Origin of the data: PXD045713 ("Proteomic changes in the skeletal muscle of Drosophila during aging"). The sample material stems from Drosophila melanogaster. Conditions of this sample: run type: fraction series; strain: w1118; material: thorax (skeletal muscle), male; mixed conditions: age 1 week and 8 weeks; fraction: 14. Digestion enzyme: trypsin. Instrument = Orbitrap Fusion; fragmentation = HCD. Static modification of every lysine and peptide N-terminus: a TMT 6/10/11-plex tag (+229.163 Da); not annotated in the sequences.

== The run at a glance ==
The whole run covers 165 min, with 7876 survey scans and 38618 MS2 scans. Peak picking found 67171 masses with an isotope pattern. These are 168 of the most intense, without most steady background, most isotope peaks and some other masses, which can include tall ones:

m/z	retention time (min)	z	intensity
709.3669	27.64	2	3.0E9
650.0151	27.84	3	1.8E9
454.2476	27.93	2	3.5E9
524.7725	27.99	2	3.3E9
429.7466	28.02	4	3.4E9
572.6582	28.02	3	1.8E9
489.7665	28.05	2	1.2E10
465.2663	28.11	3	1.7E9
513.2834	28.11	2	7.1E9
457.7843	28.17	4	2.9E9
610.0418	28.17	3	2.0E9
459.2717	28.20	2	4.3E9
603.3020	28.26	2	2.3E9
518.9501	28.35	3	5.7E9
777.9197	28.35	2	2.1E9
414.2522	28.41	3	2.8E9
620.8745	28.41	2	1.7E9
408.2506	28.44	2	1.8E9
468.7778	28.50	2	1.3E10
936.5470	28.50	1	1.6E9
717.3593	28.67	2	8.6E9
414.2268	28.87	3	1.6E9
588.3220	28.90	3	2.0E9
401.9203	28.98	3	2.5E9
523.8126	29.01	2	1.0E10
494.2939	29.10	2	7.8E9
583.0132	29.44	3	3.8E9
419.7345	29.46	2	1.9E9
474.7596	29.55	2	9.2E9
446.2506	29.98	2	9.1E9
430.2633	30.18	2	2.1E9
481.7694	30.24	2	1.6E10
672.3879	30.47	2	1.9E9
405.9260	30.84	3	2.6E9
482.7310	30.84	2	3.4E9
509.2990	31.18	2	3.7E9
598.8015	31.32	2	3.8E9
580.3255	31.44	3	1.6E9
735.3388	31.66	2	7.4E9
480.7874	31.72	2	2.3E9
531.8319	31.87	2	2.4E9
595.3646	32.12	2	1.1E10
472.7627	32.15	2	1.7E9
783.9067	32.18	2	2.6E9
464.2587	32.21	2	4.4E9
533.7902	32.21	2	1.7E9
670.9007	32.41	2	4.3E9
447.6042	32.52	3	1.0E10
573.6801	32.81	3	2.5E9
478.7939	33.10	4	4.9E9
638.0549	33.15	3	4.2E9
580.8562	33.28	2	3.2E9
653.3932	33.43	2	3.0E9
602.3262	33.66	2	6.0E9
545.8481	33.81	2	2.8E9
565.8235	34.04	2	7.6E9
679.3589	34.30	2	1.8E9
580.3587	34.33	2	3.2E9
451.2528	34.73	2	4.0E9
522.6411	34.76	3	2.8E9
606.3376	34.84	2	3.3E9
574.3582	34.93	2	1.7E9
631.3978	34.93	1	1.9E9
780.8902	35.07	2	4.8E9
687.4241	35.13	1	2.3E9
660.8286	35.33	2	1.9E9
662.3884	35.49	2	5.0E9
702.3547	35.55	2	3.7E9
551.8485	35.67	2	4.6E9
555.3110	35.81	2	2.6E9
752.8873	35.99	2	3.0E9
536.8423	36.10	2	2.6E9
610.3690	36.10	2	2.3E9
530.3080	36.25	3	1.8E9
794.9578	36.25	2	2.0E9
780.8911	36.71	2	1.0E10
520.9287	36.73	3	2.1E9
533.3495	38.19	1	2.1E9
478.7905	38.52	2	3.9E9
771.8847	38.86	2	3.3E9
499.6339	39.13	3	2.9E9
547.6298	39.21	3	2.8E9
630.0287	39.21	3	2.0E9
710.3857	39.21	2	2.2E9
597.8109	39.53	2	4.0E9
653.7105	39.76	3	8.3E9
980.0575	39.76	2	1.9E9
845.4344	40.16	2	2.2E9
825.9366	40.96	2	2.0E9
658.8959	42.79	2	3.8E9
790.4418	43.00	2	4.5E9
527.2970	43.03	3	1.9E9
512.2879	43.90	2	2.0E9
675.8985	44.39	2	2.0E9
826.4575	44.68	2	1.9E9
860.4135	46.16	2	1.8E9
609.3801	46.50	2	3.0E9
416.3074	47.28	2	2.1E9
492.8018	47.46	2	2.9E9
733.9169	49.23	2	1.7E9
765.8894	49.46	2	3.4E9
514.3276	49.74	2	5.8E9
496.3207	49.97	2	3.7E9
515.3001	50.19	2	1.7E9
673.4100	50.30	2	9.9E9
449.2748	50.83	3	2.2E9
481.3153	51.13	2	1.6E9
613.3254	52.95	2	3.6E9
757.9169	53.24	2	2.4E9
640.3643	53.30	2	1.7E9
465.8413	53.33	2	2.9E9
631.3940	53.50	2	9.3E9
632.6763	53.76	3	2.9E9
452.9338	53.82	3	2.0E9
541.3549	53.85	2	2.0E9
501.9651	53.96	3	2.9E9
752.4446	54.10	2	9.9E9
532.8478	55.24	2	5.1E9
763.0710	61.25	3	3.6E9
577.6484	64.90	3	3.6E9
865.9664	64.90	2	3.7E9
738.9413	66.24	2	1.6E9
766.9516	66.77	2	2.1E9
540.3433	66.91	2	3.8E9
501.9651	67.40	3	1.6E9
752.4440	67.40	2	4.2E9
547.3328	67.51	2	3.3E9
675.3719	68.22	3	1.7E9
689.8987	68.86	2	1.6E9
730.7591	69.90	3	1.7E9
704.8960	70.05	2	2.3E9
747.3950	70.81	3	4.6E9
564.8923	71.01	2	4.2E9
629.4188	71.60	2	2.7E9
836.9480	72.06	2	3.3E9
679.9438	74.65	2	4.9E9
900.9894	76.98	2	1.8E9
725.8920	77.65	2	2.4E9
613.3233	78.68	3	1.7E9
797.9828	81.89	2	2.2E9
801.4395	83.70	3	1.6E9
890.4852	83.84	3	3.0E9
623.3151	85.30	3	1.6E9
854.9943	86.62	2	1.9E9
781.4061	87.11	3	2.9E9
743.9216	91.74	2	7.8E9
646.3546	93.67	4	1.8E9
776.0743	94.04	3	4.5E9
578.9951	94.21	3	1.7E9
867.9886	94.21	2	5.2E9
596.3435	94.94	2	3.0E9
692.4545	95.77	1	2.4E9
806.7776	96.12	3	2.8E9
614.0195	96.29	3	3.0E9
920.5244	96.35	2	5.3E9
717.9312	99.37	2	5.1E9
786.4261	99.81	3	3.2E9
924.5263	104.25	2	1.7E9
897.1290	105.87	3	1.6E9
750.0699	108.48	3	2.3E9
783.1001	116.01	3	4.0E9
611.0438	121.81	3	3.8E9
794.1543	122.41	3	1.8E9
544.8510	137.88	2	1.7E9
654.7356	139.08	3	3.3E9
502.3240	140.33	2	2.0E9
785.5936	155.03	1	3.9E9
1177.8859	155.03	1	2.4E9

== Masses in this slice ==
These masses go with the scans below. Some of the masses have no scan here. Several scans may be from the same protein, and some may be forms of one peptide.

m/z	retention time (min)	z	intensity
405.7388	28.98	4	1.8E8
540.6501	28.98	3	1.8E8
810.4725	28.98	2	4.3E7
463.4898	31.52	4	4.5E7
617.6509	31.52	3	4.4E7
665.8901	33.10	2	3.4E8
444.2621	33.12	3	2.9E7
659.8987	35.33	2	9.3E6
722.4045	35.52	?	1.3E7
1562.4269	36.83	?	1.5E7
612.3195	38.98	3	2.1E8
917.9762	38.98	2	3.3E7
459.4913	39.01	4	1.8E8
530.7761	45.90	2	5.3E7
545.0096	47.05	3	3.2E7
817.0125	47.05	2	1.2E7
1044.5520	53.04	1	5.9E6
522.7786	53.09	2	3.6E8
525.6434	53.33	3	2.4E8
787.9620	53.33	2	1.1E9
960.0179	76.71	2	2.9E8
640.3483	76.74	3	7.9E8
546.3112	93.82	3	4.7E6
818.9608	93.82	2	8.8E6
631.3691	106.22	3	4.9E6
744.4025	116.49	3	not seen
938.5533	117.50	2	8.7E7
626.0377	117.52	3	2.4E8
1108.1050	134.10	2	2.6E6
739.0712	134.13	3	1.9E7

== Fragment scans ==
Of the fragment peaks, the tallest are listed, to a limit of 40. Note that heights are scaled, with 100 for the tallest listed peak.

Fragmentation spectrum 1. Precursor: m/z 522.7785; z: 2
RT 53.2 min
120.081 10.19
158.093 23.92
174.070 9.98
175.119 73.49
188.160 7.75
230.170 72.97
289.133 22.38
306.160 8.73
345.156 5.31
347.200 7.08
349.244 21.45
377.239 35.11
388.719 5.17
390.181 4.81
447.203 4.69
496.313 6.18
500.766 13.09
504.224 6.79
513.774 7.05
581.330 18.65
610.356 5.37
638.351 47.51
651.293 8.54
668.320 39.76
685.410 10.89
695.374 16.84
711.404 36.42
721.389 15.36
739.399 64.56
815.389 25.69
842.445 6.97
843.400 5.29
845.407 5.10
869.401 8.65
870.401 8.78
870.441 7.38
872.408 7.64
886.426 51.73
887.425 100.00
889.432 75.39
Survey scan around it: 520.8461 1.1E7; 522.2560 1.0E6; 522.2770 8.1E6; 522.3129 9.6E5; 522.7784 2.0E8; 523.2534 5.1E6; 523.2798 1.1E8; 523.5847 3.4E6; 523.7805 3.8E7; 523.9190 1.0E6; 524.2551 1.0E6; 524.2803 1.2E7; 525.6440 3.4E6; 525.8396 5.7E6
Candidate: FFGGTMR
Conf.: confident, 98%
Also possible: none close
From: Regucalcin (regucalcin-RD, C6TP78)
Fragment annotation: 175.119 y1+, 306.160 y2+, 668.320 y6+, 377.239 b1+, 581.330 b3+, 638.351 b4+, 739.399 b5+, 870.441 b6+, 158.093 y1-NH3+, 289.133 y2-NH3+, 390.181 y3-NH3+, 447.203 y4-NH3+, 504.224 y5-NH3+, 651.293 y6-NH3+, 721.389 b5-H2O+, 349.244 a1+, 496.313 a2+, 610.356 a4+, 711.404 a5+, 842.445 a6+, 513.774 precursor-H2O++, 120.081 Imm-F, 230.170 tag ion

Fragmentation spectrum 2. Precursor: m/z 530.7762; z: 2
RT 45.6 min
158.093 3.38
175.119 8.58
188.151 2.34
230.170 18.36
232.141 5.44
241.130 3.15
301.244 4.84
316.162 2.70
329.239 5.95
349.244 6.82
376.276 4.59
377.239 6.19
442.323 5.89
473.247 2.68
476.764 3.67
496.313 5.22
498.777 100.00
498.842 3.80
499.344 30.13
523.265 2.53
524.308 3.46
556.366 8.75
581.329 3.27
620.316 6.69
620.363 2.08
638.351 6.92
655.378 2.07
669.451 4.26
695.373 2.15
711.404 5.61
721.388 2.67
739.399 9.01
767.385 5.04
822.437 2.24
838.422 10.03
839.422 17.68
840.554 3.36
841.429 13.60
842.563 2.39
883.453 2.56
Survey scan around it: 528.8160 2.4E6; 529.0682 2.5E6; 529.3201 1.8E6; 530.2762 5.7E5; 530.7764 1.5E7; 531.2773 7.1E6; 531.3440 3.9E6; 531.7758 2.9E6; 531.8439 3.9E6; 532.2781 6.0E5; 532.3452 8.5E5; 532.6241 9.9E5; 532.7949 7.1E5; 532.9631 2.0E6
Relative to scan 1, the neutral mass is about 16.00 Da heavier. Shared peaks include scan 1's b1+, b3+, b4+, b5+ and y1+.
Candidate: FFGGTM[Oxidation]R
Conf.: confident, 99%
Also possible: none close
From: Regucalcin (regucalcin-RD, C6TP78)
Fragment annotation: 175.119 y1+, 377.239 b1+, 524.308 b2+, 581.329 b3+, 638.351 b4+, 739.399 b5+, 158.093 y1-NH3+, 473.247 y5-CH4SO+, 620.316 y6-CH4SO+, 721.388 b5-H2O+, 822.437 b6-CH4SO+, 349.244 a1+, 496.313 a2+, 711.404 a5+, 498.777 precursor-CH4SO++, 230.170 tag ion

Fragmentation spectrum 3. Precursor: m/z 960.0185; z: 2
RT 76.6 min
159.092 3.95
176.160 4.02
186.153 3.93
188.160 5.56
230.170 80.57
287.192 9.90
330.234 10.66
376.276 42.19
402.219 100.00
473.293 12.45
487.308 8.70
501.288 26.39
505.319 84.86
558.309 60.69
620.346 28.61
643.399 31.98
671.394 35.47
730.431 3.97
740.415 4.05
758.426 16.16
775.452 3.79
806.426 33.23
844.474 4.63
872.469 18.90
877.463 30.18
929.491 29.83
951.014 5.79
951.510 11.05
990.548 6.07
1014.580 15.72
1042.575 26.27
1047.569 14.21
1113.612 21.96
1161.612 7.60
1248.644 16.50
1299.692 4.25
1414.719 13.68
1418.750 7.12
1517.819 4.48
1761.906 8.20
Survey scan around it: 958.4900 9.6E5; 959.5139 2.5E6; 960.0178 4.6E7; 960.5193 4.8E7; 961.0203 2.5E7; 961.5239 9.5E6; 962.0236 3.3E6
Candidate: GDVGISNGLAWDEK
Conf.: confident, 99%
Also possible: none close
From: Regucalcin (regucalcin-RD, C6TP78)
Fragment annotation: 376.276 y1+, 505.319 y2+, 620.346 y3+, 806.426 y4+, 877.463 y5+, 990.548 y6+, 1047.569 y7+, 1161.612 y8+, 1248.644 y9+, 1418.750 y11+, 1517.819 y12+, 287.192 b1+, 402.219 b2+, 501.288 b3+, 558.309 b4+, 671.394 b5+, 758.426 b6+, 872.469 b7+, 929.491 b8+, 1042.575 b9+, 1113.612 b10+, 1299.692 b11+, 1414.719 b12+, 487.308 y2-H2O+, 740.415 b6-H2O+, 473.293 a3+, 643.399 a5+, 730.431 a6+, 844.474 a7+, 1014.580 a9+, 951.014 precursor-H2O++, 951.510 precursor-NH3++, 159.092 Imm-W, 230.170 tag ion

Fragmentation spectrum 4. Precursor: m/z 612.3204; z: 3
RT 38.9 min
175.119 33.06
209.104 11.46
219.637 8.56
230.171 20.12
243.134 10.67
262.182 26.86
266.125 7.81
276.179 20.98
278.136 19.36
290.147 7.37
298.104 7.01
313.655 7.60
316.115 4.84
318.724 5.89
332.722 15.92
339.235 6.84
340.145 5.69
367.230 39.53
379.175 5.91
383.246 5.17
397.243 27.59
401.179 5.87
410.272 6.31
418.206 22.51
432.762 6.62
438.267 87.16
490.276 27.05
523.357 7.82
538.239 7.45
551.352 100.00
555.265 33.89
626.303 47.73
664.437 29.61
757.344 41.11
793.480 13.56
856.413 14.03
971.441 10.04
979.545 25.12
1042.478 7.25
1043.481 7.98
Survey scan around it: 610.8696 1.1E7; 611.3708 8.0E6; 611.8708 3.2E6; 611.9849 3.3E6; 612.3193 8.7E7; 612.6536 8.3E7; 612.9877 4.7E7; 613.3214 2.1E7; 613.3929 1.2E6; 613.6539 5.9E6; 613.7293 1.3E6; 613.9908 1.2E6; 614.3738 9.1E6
Candidate: HALLEADVMAHQDR
Conf.: confident, 99%
Also possible: none close
From: Spectrin alpha chain (alpha-Spec, P13395)
Fragment annotation: 175.119 y1+, 290.147 y2+, 418.206 y3+, 555.265 y4+, 278.136 y4++, 626.303 y5+, 313.655 y5++, 757.344 y6+, 379.175 y6++, 856.413 y7+, 971.441 y8+, 1042.478 y9+, 367.230 b1+, 438.267 b2+, 219.637 b2++, 551.352 b3+, 276.179 b3++, 664.437 b4+, 332.722 b4++, 793.480 b5+, 397.243 b5++, 432.762 b6++, 979.545 b7+, 490.276 b7++, 401.179 y3-NH3+, 538.239 y4-NH3+, 339.235 a1+, 410.272 a2+, 523.357 a3+, 209.104 internal-AH, 243.134 internal-LE, 266.125 internal-HQ, 298.104 internal-EAD-H2O, 316.115 internal-EAD, 340.145 internal-MAH, 230.171 tag ion, 1043.481 y9+ 13C

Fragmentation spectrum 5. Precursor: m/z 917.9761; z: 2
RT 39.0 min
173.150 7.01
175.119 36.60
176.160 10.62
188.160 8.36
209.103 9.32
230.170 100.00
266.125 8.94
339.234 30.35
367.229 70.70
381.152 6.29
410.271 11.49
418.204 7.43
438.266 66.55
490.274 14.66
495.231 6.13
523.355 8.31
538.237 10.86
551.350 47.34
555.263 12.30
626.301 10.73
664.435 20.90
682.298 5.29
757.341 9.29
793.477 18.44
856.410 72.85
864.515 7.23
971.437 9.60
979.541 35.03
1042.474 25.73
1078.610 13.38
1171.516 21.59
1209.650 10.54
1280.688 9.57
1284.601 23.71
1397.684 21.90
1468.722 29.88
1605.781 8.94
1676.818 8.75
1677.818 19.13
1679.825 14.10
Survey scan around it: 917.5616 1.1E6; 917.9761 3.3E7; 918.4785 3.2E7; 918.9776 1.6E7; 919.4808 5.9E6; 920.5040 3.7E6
The same neutral mass as scan 4, at another charge and at about the same time. Shared peaks include scan 4's y1+, y3+, y4+, y5+, y6+, y7+, y8+ and y9+.
Candidate: HALLEADVMAHQDR
Conf.: confident, 99%
Also possible: none close
From: Spectrin alpha chain (alpha-Spec, P13395)
Fragment annotation: 175.119 y1+, 418.204 y3+, 555.263 y4+, 626.301 y5+, 757.341 y6+, 856.410 y7+, 971.437 y8+, 1042.474 y9+, 1171.516 y10+, 1284.601 y11+, 1397.684 y12+, 1468.722 y13+, 367.229 b1+, 438.266 b2+, 551.350 b3+, 664.435 b4+, 793.477 b5+, 864.515 b6+, 979.541 b7+, 490.274 b7++, 1078.610 b8+, 1209.650 b9+, 1280.688 b10+, 538.237 y4-NH3+, 339.234 a1+, 410.271 a2+, 523.355 a3+, 209.103 internal-AH, 266.125 internal-HQ, 381.152 internal-HQD, 230.170 tag ion

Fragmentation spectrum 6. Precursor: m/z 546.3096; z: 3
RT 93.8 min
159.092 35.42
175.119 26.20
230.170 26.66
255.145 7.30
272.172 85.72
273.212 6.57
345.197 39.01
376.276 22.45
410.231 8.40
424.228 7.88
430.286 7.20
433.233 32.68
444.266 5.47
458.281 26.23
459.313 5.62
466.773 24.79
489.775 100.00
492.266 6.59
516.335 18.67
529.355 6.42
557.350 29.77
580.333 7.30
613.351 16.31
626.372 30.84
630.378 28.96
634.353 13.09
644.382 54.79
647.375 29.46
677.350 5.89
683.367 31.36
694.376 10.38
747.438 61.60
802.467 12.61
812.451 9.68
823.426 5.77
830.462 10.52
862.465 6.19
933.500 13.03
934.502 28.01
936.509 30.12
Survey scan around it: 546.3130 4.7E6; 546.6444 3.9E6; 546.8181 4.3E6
Candidate: DLVSWINGM[Oxidation]K
Conf.: confident, 99%
Also possible: none close
From: Spectrin alpha chain (alpha-Spec, P13395)
Fragment annotation: 376.276 y1+, 580.333 y3+, 694.376 y4+, 345.197 b1+, 458.281 b2+, 557.350 b3+, 644.382 b4+, 830.462 b5+, 459.313 y2-CH4SO+, 516.335 y3-CH4SO+, 630.378 y4-CH4SO+, 677.350 y4-NH3+, 626.372 b4-H2O+, 812.451 b5-H2O+, 430.286 a2+, 529.355 a3+, 802.467 a5+, 159.092 Imm-W, 230.170 tag ion

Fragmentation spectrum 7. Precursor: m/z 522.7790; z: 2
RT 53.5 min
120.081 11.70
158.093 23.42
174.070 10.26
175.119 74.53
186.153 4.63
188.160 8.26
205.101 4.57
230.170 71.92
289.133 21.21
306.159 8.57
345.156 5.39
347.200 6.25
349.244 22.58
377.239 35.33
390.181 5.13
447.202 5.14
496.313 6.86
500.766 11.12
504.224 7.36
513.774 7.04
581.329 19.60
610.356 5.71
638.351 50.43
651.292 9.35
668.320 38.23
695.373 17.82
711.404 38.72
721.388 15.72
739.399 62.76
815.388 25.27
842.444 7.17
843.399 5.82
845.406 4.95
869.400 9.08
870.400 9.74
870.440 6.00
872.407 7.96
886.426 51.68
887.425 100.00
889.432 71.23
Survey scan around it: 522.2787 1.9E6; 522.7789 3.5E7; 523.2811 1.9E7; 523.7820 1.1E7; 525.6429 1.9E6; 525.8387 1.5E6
Same precursor as scan 1 and at about the same time. The peaks in common include that scan's b1+, b3+, b4+, b5+, b6+, y1+, y2+ and y6+.
Candidate: FFGGTMR
Conf.: confident, 98%
Also possible: none close
From: Regucalcin (regucalcin-RD, C6TP78)
Fragment annotation: 175.119 y1+, 306.159 y2+, 668.320 y6+, 377.239 b1+, 581.329 b3+, 638.351 b4+, 739.399 b5+, 870.440 b6+, 158.093 y1-NH3+, 289.133 y2-NH3+, 390.181 y3-NH3+, 447.202 y4-NH3+, 504.224 y5-NH3+, 651.292 y6-NH3+, 721.388 b5-H2O+, 349.244 a1+, 496.313 a2+, 610.356 a4+, 711.404 a5+, 842.444 a6+, 513.774 precursor-H2O++, 120.081 Imm-F, 230.170 tag ion

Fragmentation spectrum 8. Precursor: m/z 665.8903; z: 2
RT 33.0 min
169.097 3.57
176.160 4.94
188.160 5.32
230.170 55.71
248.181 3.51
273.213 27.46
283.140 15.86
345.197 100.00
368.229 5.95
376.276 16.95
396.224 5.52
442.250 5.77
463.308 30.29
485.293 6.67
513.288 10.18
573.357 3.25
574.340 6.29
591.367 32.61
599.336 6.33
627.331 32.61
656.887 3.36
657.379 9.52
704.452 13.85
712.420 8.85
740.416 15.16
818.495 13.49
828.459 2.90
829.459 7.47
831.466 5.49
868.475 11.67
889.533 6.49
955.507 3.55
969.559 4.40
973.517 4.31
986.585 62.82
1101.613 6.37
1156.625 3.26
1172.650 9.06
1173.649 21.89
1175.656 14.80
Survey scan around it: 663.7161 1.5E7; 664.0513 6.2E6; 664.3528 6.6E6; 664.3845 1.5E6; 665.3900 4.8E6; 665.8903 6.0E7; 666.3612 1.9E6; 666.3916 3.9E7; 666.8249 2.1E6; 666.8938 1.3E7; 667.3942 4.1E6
Candidate: DPANIQSK
Conf.: confident, 99%
Also possible: none close
From: Spectrin alpha chain (alpha-Spec, P13395)
Fragment annotation: 376.276 y1+, 463.308 y2+, 591.367 y3+, 704.452 y4+, 818.495 y5+, 889.533 y6+, 986.585 y7+, 345.197 b1+, 442.250 b2+, 513.288 b3+, 627.331 b4+, 740.416 b5+, 868.475 b6+, 955.507 b7+, 573.357 y3-H2O+, 574.340 y3-NH3+, 969.559 y7-NH3+, 485.293 a3+, 599.336 a4+, 712.420 a5+, 656.887 precursor-H2O++, 657.379 precursor-NH3++, 169.097 internal-PA, 283.140 internal-PAN, 396.224 internal-PANI, 230.170 tag ion

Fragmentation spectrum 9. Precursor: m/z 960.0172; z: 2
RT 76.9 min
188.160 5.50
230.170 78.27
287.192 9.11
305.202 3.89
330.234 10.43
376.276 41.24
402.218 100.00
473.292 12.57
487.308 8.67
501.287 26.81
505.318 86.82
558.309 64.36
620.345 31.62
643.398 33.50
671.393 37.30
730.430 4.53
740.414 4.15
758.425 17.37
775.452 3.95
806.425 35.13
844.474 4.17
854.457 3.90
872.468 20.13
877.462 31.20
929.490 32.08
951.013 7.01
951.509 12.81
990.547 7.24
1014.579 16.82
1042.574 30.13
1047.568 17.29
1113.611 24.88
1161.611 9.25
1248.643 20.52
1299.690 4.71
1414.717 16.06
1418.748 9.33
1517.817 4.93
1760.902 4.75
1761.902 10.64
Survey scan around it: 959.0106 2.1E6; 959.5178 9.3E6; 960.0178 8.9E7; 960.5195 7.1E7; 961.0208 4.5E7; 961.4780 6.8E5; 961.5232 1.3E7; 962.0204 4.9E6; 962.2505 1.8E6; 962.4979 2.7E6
The same precursor as scan 3 and at about the same time. Recurring here: that scan's y4+, y5+, y6+, y7+, y8+, y9+, y11+ and y12+.
Candidate: GDVGISNGLAWDEK
Conf.: confident, 99%
Also possible: none close
From: Regucalcin (regucalcin-RD, C6TP78)
Fragment annotation: 376.276 y1+, 505.318 y2+, 620.345 y3+, 806.425 y4+, 877.462 y5+, 990.547 y6+, 1047.568 y7+, 1161.611 y8+, 1248.643 y9+, 1418.748 y11+, 1517.817 y12+, 287.192 b1+, 402.218 b2+, 501.287 b3+, 558.309 b4+, 671.393 b5+, 758.425 b6+, 872.468 b7+, 929.490 b8+, 1042.574 b9+, 1113.611 b10+, 1299.690 b11+, 1414.717 b12+, 487.308 y2-H2O+, 740.414 b6-H2O+, 854.457 b7-H2O+, 473.292 a3+, 643.398 a5+, 730.430 a6+, 844.474 a7+, 1014.579 a9+, 951.013 precursor-H2O++, 951.509 precursor-NH3++, 230.170 tag ion

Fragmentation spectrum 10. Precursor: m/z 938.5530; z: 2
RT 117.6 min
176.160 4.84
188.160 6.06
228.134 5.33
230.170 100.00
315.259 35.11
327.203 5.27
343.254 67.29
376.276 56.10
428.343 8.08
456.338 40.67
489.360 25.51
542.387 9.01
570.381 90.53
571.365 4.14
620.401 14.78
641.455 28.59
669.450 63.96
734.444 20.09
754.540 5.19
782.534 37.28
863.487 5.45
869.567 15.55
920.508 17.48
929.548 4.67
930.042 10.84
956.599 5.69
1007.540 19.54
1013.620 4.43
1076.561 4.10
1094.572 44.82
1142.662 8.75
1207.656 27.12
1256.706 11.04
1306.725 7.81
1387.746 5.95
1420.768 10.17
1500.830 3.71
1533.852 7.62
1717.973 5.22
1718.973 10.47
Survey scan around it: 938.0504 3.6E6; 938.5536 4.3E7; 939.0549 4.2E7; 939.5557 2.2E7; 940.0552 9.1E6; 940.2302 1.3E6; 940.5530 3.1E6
Candidate: LLNVISSGENMLK
Conf.: confident, 99%
Also possible: none close
From: Spectrin alpha chain (alpha-Spec, P13395)
Fragment annotation: 376.276 y1+, 489.360 y2+, 620.401 y3+, 734.444 y4+, 863.487 y5+, 920.508 y6+, 1007.540 y7+, 1094.572 y8+, 1207.656 y9+, 1306.725 y10+, 1420.768 y11+, 1533.852 y12+, 343.254 b1+, 456.338 b2+, 570.381 b3+, 669.450 b4+, 782.534 b5+, 869.567 b6+, 956.599 b7+, 1013.620 b8+, 1142.662 b9+, 1256.706 b10+, 1387.746 b11+, 1500.830 b12+, 1076.561 y8-H2O+, 315.259 a1+, 428.343 a2+, 542.387 a3+, 641.455 a4+, 754.540 a5+, 929.548 precursor-H2O++, 930.042 precursor-NH3++, 228.134 internal-LN, 327.203 internal-LNV, 230.170 tag ion

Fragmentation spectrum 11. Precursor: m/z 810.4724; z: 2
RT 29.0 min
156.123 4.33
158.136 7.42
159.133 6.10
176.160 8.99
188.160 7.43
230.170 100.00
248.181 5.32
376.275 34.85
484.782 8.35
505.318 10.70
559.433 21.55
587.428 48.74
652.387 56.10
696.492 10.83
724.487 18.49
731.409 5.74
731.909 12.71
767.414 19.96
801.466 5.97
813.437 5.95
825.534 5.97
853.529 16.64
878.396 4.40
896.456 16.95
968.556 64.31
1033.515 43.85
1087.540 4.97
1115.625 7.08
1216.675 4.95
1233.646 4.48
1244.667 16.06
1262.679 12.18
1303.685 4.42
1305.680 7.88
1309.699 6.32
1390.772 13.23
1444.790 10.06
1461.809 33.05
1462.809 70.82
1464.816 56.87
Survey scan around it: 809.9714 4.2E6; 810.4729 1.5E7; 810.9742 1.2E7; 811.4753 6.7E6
Candidate: KHEDFEK
Conf.: confident, 99%
Also possible: none close
From: Spectrin alpha chain (alpha-Spec, P13395)
Fragment annotation: 376.275 y1+, 505.318 y2+, 652.387 y3+, 767.414 y4+, 896.456 y5+, 1033.515 y6+, 587.428 b1+, 724.487 b2+, 853.529 b3+, 968.556 b4+, 484.782 b4++, 1115.625 b5+, 1244.667 b6+, 559.433 a1+, 696.492 a2+, 825.534 a3+, 1216.675 a6+, 801.466 precursor-H2O++, 230.170 tag ion

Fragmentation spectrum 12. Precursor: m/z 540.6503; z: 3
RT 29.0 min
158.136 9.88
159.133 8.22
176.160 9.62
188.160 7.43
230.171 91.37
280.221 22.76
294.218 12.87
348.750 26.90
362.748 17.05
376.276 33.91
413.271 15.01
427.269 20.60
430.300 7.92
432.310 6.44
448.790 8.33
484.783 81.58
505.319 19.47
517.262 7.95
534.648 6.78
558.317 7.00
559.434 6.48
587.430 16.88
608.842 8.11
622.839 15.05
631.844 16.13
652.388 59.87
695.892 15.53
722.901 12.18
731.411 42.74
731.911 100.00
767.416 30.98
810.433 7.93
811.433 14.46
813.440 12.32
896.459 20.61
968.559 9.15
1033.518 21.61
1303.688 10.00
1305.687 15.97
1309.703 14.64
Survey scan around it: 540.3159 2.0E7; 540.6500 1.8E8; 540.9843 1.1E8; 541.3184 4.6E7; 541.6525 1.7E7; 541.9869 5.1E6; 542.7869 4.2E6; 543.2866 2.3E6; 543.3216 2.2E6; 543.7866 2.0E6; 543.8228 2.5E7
Same neutral mass as scan 11, at another charge and at about the same time. Shared peaks include scan 11's b4+, b4++, y1+, y2+, y3+, y4+, y5+ and y6+.
Candidate: KHEDFEK
Conf.: confident, 99%
Also possible: none close
From: Spectrin alpha chain (alpha-Spec, P13395)
Fragment annotation: 376.276 y1+, 505.319 y2+, 652.388 y3+, 767.416 y4+, 896.459 y5+, 1033.518 y6+, 517.262 y6++, 587.430 b1+, 294.218 b1++, 362.748 b2++, 427.269 b3++, 968.559 b4+, 484.783 b4++, 558.317 b5++, 622.839 b6++, 559.434 a1+, 534.648 precursor-H2O+++, 230.171 tag ion

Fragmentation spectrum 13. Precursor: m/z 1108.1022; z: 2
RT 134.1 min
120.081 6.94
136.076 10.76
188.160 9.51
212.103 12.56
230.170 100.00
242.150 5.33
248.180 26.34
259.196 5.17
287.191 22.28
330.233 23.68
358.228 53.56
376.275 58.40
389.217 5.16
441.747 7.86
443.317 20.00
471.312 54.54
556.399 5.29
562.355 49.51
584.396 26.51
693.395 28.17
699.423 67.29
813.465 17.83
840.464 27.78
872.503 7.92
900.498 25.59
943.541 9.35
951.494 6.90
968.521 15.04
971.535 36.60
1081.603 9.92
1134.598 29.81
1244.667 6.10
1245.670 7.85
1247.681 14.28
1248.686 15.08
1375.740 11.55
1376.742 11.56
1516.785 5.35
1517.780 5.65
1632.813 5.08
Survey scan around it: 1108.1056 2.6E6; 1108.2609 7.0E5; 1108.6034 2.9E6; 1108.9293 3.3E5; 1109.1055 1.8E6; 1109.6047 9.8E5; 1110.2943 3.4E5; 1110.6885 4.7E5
Candidate: GALLDNSAYLQFMWK
Conf.: confident, 99%
Also possible: none close
From: Spectrin alpha chain (alpha-Spec, P13395)
Fragment annotation: 376.275 y1+, 562.355 y2+, 693.395 y3+, 840.464 y4+, 968.521 y5+, 1081.603 y6+, 1244.667 y7+, 1516.785 y10+, 287.191 b1+, 358.228 b2+, 471.312 b3+, 584.396 b4+, 699.423 b5+, 813.465 b6+, 900.498 b7+, 971.535 b8+, 1134.598 b9+, 1247.681 b10+, 1375.740 b11+, 951.494 y5-NH3+, 259.196 a1+, 330.233 a2+, 443.317 a3+, 556.399 a4+, 872.503 a7+, 943.541 a8+, 242.150 internal-LQ, 389.217 internal-LQF, 120.081 Imm-F, 136.076 Imm-Y, 230.170 tag ion, 1245.670 y7+ 13C, 1248.686 b10+ 13C, 1376.742 b11+ 13C, 1517.780 y10+ 13C

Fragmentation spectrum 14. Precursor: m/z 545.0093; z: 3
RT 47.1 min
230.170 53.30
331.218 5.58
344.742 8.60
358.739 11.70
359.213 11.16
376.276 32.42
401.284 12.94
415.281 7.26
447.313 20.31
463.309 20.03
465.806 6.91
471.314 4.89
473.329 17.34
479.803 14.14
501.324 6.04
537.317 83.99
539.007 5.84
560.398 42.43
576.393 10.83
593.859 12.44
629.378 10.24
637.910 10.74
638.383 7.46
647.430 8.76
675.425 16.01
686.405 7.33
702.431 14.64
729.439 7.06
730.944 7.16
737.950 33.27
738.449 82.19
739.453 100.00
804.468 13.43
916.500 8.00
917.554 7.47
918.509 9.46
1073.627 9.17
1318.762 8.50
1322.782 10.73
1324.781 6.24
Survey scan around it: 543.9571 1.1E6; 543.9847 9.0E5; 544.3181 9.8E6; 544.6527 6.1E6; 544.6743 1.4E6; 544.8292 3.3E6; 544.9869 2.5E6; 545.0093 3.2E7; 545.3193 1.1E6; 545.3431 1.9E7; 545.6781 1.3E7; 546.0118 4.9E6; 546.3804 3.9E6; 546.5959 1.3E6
Candidate: EKIEDLAK
Conf.: confident, 99%
Also possible: none close
From: Spectrin alpha chain (alpha-Spec, P13395)
Fragment annotation: 376.276 y1+, 447.313 y2+, 560.398 y3+, 675.425 y4+, 804.468 y5+, 917.554 y6+, 637.910 y7++, 359.213 b1+, 358.739 b2++, 415.281 b3++, 479.803 b4++, 1073.627 b5+, 537.317 b5++, 593.859 b6++, 629.378 b7++, 331.218 a1+, 539.007 precursor-H2O+++, 230.170 tag ion

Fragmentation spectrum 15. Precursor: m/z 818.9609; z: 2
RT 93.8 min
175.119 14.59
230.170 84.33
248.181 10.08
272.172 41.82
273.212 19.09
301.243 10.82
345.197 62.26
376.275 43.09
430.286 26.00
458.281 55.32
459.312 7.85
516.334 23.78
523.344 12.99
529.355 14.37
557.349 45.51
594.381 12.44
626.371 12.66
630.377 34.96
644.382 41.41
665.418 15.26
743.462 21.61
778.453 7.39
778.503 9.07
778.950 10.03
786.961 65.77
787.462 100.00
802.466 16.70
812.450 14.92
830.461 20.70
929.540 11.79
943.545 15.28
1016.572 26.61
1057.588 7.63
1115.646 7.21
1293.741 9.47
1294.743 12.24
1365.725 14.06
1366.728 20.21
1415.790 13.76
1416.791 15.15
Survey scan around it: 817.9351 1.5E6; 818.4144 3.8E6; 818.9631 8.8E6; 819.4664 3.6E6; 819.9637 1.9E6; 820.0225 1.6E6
Same neutral mass as scan 6, in a different charge state and at about the same time. The peaks in common include that scan's b1+, b2+, b3+, b4+, b5+ and y1+.
Candidate: DLVSWINGM[Oxidation]K
Conf.: confident, 99%
Also possible: none close
From: Spectrin alpha chain (alpha-Spec, P13395)
Fragment annotation: 376.275 y1+, 345.197 b1+, 458.281 b2+, 557.349 b3+, 644.382 b4+, 830.461 b5+, 943.545 b6+, 1057.588 b7+, 459.312 y2-CH4SO+, 516.334 y3-CH4SO+, 630.377 y4-CH4SO+, 743.462 y5-CH4SO+, 929.540 y6-CH4SO+, 1016.572 y7-CH4SO+, 1115.646 y8-CH4SO+, 626.371 b4-H2O+, 812.450 b5-H2O+, 430.286 a2+, 529.355 a3+, 802.466 a5+, 786.961 precursor-CH4SO++, 230.170 tag ion, 787.462 precursor-CH4SO++ 13C

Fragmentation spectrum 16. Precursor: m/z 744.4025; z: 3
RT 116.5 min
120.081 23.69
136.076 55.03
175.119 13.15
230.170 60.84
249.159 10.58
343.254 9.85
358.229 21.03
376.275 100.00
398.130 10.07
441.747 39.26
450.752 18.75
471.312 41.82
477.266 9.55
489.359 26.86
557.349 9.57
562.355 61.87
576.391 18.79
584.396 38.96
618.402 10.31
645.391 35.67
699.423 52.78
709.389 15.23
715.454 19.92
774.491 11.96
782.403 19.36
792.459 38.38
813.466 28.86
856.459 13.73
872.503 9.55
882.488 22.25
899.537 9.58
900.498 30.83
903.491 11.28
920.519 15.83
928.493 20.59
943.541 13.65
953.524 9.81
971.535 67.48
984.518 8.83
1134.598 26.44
Against scan 13, the neutral mass is about 16.00 Da heavier. Recurring here: that scan's b4+, b5+, b6+, b7+, b8+, b9+, y1+ and y2+. Moved by the same mass: that scan's y3+ to 709.389, y4+ to 856.459, y5+ to 984.518.
Candidate: GALLDNSAYLQFM[Oxidation]WK
Conf.: confident, 99%
Also possible: none close
From: Spectrin alpha chain (alpha-Spec, P13395)
Fragment annotation: 376.275 y1+, 562.355 y2+, 709.389 y3+, 856.459 y4+, 984.518 y5+, 358.229 b2+, 471.312 b3+, 584.396 b4+, 699.423 b5+, 813.466 b6+, 900.498 b7+, 971.535 b8+, 1134.598 b9+, 645.391 y3-CH4SO+, 792.459 y4-CH4SO+, 920.519 y5-CH4SO+, 882.488 b7-H2O+, 953.524 b8-H2O+, 872.503 a7+, 943.541 a8+, 120.081 Imm-F, 136.076 Imm-Y, 230.170 tag ion

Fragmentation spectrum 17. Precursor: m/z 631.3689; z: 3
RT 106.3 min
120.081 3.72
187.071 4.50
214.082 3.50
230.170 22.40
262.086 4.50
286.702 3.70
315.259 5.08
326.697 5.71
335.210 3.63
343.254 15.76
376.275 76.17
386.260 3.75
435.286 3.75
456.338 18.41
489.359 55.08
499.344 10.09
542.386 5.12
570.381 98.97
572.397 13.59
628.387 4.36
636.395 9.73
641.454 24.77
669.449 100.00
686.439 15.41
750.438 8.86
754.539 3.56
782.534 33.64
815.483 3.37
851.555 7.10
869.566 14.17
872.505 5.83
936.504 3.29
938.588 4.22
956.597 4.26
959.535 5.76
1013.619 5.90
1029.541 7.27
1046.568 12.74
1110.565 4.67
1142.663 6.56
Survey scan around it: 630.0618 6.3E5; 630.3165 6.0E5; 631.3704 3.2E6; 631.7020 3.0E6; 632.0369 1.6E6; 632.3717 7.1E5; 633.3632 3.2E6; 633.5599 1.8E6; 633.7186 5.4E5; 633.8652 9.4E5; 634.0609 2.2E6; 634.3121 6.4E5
Compared with scan 10, this peptide measures about 15.99 Da heavier. Shared peaks include that scan's b4+, b5+, b6+, b7+, b8+, b9+, y1+ and y2+. Moved by the same mass: that scan's y3+ to 636.395, y4+ to 750.438, y6+ to 936.504, y8+ to 1110.565.
Candidate: LLNVISSGENM[Oxidation]LK
Conf.: confident, 99%
Also possible: none close
From: Spectrin alpha chain (alpha-Spec, P13395)
Fragment annotation: 376.275 y1+, 489.359 y2+, 636.395 y3+, 750.438 y4+, 936.504 y6+, 1110.565 y8+, 343.254 b1+, 456.338 b2+, 570.381 b3+, 669.449 b4+, 782.534 b5+, 869.566 b6+, 956.597 b7+, 1013.619 b8+, 1142.663 b9+, 572.397 y3-CH4SO+, 686.439 y4-CH4SO+, 815.483 y5-CH4SO+, 872.505 y6-CH4SO+, 959.535 y7-CH4SO+, 1046.568 y8-CH4SO+, 851.555 b6-H2O+, 938.588 b7-H2O+, 315.259 a1+, 542.386 a3+, 641.454 a4+, 754.539 a5+, 187.071 internal-GE, 262.086 internal-NM[Oxidation], 230.170 tag ion

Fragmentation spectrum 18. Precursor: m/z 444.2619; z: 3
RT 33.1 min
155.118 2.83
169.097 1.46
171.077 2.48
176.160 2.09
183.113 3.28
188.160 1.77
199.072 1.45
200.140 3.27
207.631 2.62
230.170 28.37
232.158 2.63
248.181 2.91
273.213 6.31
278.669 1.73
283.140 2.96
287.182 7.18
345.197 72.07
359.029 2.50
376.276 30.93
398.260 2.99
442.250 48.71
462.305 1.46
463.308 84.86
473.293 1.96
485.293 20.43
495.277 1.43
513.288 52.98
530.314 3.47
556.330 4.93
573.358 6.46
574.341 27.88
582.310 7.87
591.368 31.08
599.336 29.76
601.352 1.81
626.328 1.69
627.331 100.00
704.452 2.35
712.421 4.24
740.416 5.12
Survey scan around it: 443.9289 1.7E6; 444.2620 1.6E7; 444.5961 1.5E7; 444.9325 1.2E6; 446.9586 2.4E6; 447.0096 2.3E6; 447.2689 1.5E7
The same neutral mass as scan 8, at another charge and at about the same time. Recurring here: scan 8's b2+, b3+, b4+, b5+, y1+, y2+, y3+ and y4+.
Candidate: DPANIQSK
Conf.: confident, 99%
Also possible: none close
From: Spectrin alpha chain (alpha-Spec, P13395)
Fragment annotation: 376.276 y1+, 463.308 y2+, 232.158 y2++, 591.368 y3+, 704.452 y4+, 345.197 b1+, 442.250 b2+, 513.288 b3+, 627.331 b4+, 740.416 b5+, 573.358 y3-H2O+, 574.341 y3-NH3+, 287.182 y3-H2O++, 495.277 b3-H2O+, 485.293 a3+, 599.336 a4+, 712.421 a5+, 169.097 internal-PA, 283.140 internal-PAN, 230.170 tag ion

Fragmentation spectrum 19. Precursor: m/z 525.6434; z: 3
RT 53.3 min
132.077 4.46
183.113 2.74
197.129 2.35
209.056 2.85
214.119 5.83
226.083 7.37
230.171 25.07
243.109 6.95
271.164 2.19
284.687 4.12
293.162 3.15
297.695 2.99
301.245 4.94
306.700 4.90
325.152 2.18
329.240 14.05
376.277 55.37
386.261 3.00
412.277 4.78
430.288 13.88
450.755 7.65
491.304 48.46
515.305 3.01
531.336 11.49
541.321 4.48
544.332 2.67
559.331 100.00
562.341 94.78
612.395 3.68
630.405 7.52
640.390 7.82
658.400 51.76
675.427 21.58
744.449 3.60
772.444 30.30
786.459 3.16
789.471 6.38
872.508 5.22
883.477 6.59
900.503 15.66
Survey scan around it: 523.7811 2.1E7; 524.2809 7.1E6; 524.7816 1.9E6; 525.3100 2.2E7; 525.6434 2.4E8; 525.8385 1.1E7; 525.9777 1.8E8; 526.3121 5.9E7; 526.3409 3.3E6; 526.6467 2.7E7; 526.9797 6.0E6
Candidate: VTEVNQLADK
Conf.: confident, 99%
Also possible: none close
From: Spectrin alpha chain (alpha-Spec, P13395)
Fragment annotation: 376.277 y1+, 491.304 y2+, 562.341 y3+, 675.427 y4+, 329.240 b1+, 430.288 b2+, 559.331 b3+, 658.400 b4+, 772.444 b5+, 900.503 b6+, 544.332 y3-H2O+, 786.459 y5-NH3+, 450.755 y6-NH3++, 412.277 b2-H2O+, 541.321 b3-H2O+, 640.390 b4-H2O+, 883.477 b6-NH3+, 301.245 a1+, 531.336 a3+, 630.405 a4+, 744.449 a5+, 872.508 a6+, 214.119 internal-VN, 243.109 internal-NQ, 230.171 tag ion

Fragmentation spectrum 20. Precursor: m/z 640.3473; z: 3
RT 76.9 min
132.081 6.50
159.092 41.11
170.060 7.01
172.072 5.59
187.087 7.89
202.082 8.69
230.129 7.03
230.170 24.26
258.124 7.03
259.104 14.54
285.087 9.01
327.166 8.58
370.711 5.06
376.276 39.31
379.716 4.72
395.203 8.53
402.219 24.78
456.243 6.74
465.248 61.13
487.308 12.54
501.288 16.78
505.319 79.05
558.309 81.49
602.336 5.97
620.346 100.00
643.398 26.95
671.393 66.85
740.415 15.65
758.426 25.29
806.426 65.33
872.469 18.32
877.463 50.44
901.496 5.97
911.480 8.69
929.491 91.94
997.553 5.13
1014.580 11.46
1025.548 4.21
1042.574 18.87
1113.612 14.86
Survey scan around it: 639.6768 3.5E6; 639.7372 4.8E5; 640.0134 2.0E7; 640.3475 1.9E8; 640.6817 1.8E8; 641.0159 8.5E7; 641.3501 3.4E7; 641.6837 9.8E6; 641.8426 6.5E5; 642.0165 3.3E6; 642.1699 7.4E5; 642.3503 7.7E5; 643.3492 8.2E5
The same neutral mass as scan 9, in a different charge state and at about the same time. Recurring here: scan 9's b8+, b9+, b10+, y1+, y2+, y3+, y4+ and y5+.
Candidate: GDVGISNGLAWDEK
Conf.: confident, 99%
Also possible: none close
From: Regucalcin (regucalcin-RD, C6TP78)
Fragment annotation: 376.276 y1+, 505.319 y2+, 620.346 y3+, 806.426 y4+, 877.463 y5+, 402.219 b2+, 501.288 b3+, 558.309 b4+, 671.393 b5+, 758.426 b6+, 872.469 b7+, 929.491 b8+, 1042.574 b9+, 1113.612 b10+, 487.308 y2-H2O+, 602.336 y3-H2O+, 395.203 y4-NH3++, 740.415 b6-H2O+, 911.480 b8-H2O+, 1025.548 b9-NH3+, 643.398 a5+, 901.496 a8+, 1014.580 a9+, 172.072 internal-NG, 202.082 internal-SN, 230.129 internal-AW-CO, 258.124 internal-AW, 259.104 internal-SNG, 159.092 Imm-W, 230.170 tag ion

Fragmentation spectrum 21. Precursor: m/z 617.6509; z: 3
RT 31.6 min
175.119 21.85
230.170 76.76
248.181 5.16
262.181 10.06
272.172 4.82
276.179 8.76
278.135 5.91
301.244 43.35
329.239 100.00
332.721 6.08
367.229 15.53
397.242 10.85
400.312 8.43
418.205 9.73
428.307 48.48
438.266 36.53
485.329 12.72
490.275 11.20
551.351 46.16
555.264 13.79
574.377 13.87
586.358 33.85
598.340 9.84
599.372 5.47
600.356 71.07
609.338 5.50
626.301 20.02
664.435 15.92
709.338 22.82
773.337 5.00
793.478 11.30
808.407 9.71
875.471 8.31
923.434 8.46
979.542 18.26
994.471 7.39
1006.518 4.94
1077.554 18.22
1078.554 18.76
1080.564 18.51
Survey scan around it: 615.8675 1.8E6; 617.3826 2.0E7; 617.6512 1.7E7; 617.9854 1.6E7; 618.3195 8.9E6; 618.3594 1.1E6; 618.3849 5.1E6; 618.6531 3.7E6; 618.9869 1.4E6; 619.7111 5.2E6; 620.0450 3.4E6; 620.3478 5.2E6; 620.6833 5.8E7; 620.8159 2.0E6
Relative to scan 4, the neutral mass is about 15.99 Da heavier. Recurring here: that scan's b5++, b7+, b7++, y1+, y3+, y4+, y4++ and y5+. Moved by the same mass: that scan's y6+ to 773.337.
Candidate: HALLEADVM[Oxidation]AHQDR
Conf.: confident, 99%
Also possible: none close
From: Spectrin alpha chain (alpha-Spec, P13395)
Fragment annotation: 175.119 y1+, 418.205 y3+, 555.264 y4+, 278.135 y4++, 626.301 y5+, 773.337 y6+, 367.229 b1+, 438.266 b2+, 551.351 b3+, 276.179 b3++, 664.435 b4+, 332.721 b4++, 793.478 b5+, 397.242 b5++, 979.542 b7+, 490.275 b7++, 709.338 y6-CH4SO+, 808.407 y7-CH4SO+, 923.434 y8-CH4SO+, 994.471 y9-CH4SO+, 230.170 tag ion

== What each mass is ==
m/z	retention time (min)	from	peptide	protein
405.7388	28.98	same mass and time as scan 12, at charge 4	KHEDFEK	alpha-Spec
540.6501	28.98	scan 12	KHEDFEK	alpha-Spec
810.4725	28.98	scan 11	KHEDFEK	alpha-Spec
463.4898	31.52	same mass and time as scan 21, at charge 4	HALLEADVM[Oxidation]AHQDR	alpha-Spec
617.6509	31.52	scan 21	HALLEADVM[Oxidation]AHQDR	alpha-Spec
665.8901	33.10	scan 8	DPANIQSK	alpha-Spec
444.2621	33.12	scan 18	DPANIQSK	alpha-Spec
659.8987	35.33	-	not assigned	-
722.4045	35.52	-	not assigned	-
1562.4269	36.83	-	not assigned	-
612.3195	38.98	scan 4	HALLEADVMAHQDR	alpha-Spec
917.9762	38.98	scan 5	HALLEADVMAHQDR	alpha-Spec
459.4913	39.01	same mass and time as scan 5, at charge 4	HALLEADVMAHQDR	alpha-Spec
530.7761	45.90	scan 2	FFGGTM[Oxidation]R	regucalcin-RD
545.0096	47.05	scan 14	EKIEDLAK	alpha-Spec
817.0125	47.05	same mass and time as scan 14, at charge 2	EKIEDLAK	alpha-Spec
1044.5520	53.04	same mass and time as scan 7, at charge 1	FFGGTMR	regucalcin-RD
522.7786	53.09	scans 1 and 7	FFGGTMR	regucalcin-RD
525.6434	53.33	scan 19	VTEVNQLADK	alpha-Spec
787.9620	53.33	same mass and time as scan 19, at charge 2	VTEVNQLADK	alpha-Spec
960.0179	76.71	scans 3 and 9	GDVGISNGLAWDEK	regucalcin-RD
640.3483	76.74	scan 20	GDVGISNGLAWDEK	regucalcin-RD
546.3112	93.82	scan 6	DLVSWINGM[Oxidation]K	alpha-Spec
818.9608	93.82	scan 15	DLVSWINGM[Oxidation]K	alpha-Spec
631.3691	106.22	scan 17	LLNVISSGENM[Oxidation]LK	alpha-Spec
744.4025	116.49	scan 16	GALLDNSAYLQFM[Oxidation]WK	alpha-Spec
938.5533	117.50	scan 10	LLNVISSGENMLK	alpha-Spec
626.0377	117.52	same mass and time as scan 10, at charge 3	LLNVISSGENMLK	alpha-Spec
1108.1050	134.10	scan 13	GALLDNSAYLQFMWK	alpha-Spec
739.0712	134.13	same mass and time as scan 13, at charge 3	GALLDNSAYLQFMWK	alpha-Spec

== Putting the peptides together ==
- Scans 1, 2, 3, 7, 9 and 20: 2 peptides of Regucalcin (regucalcin-RD, C6TP78). These scans cover residues 142-148 and 175-188 of its 324 residues.
- Scans 4, 5, 6, 8, 10, 11, 12, 13, 14, 15, 16, 17, 18, 19 and 21: 8 peptides of Spectrin alpha chain (alpha-Spec, P13395). These scans cover residues 208-217, 375-384, 511-517, 723-736, 843-855, 1366-1373, 1529-1536 and 1918-1932 of its 2415 residues.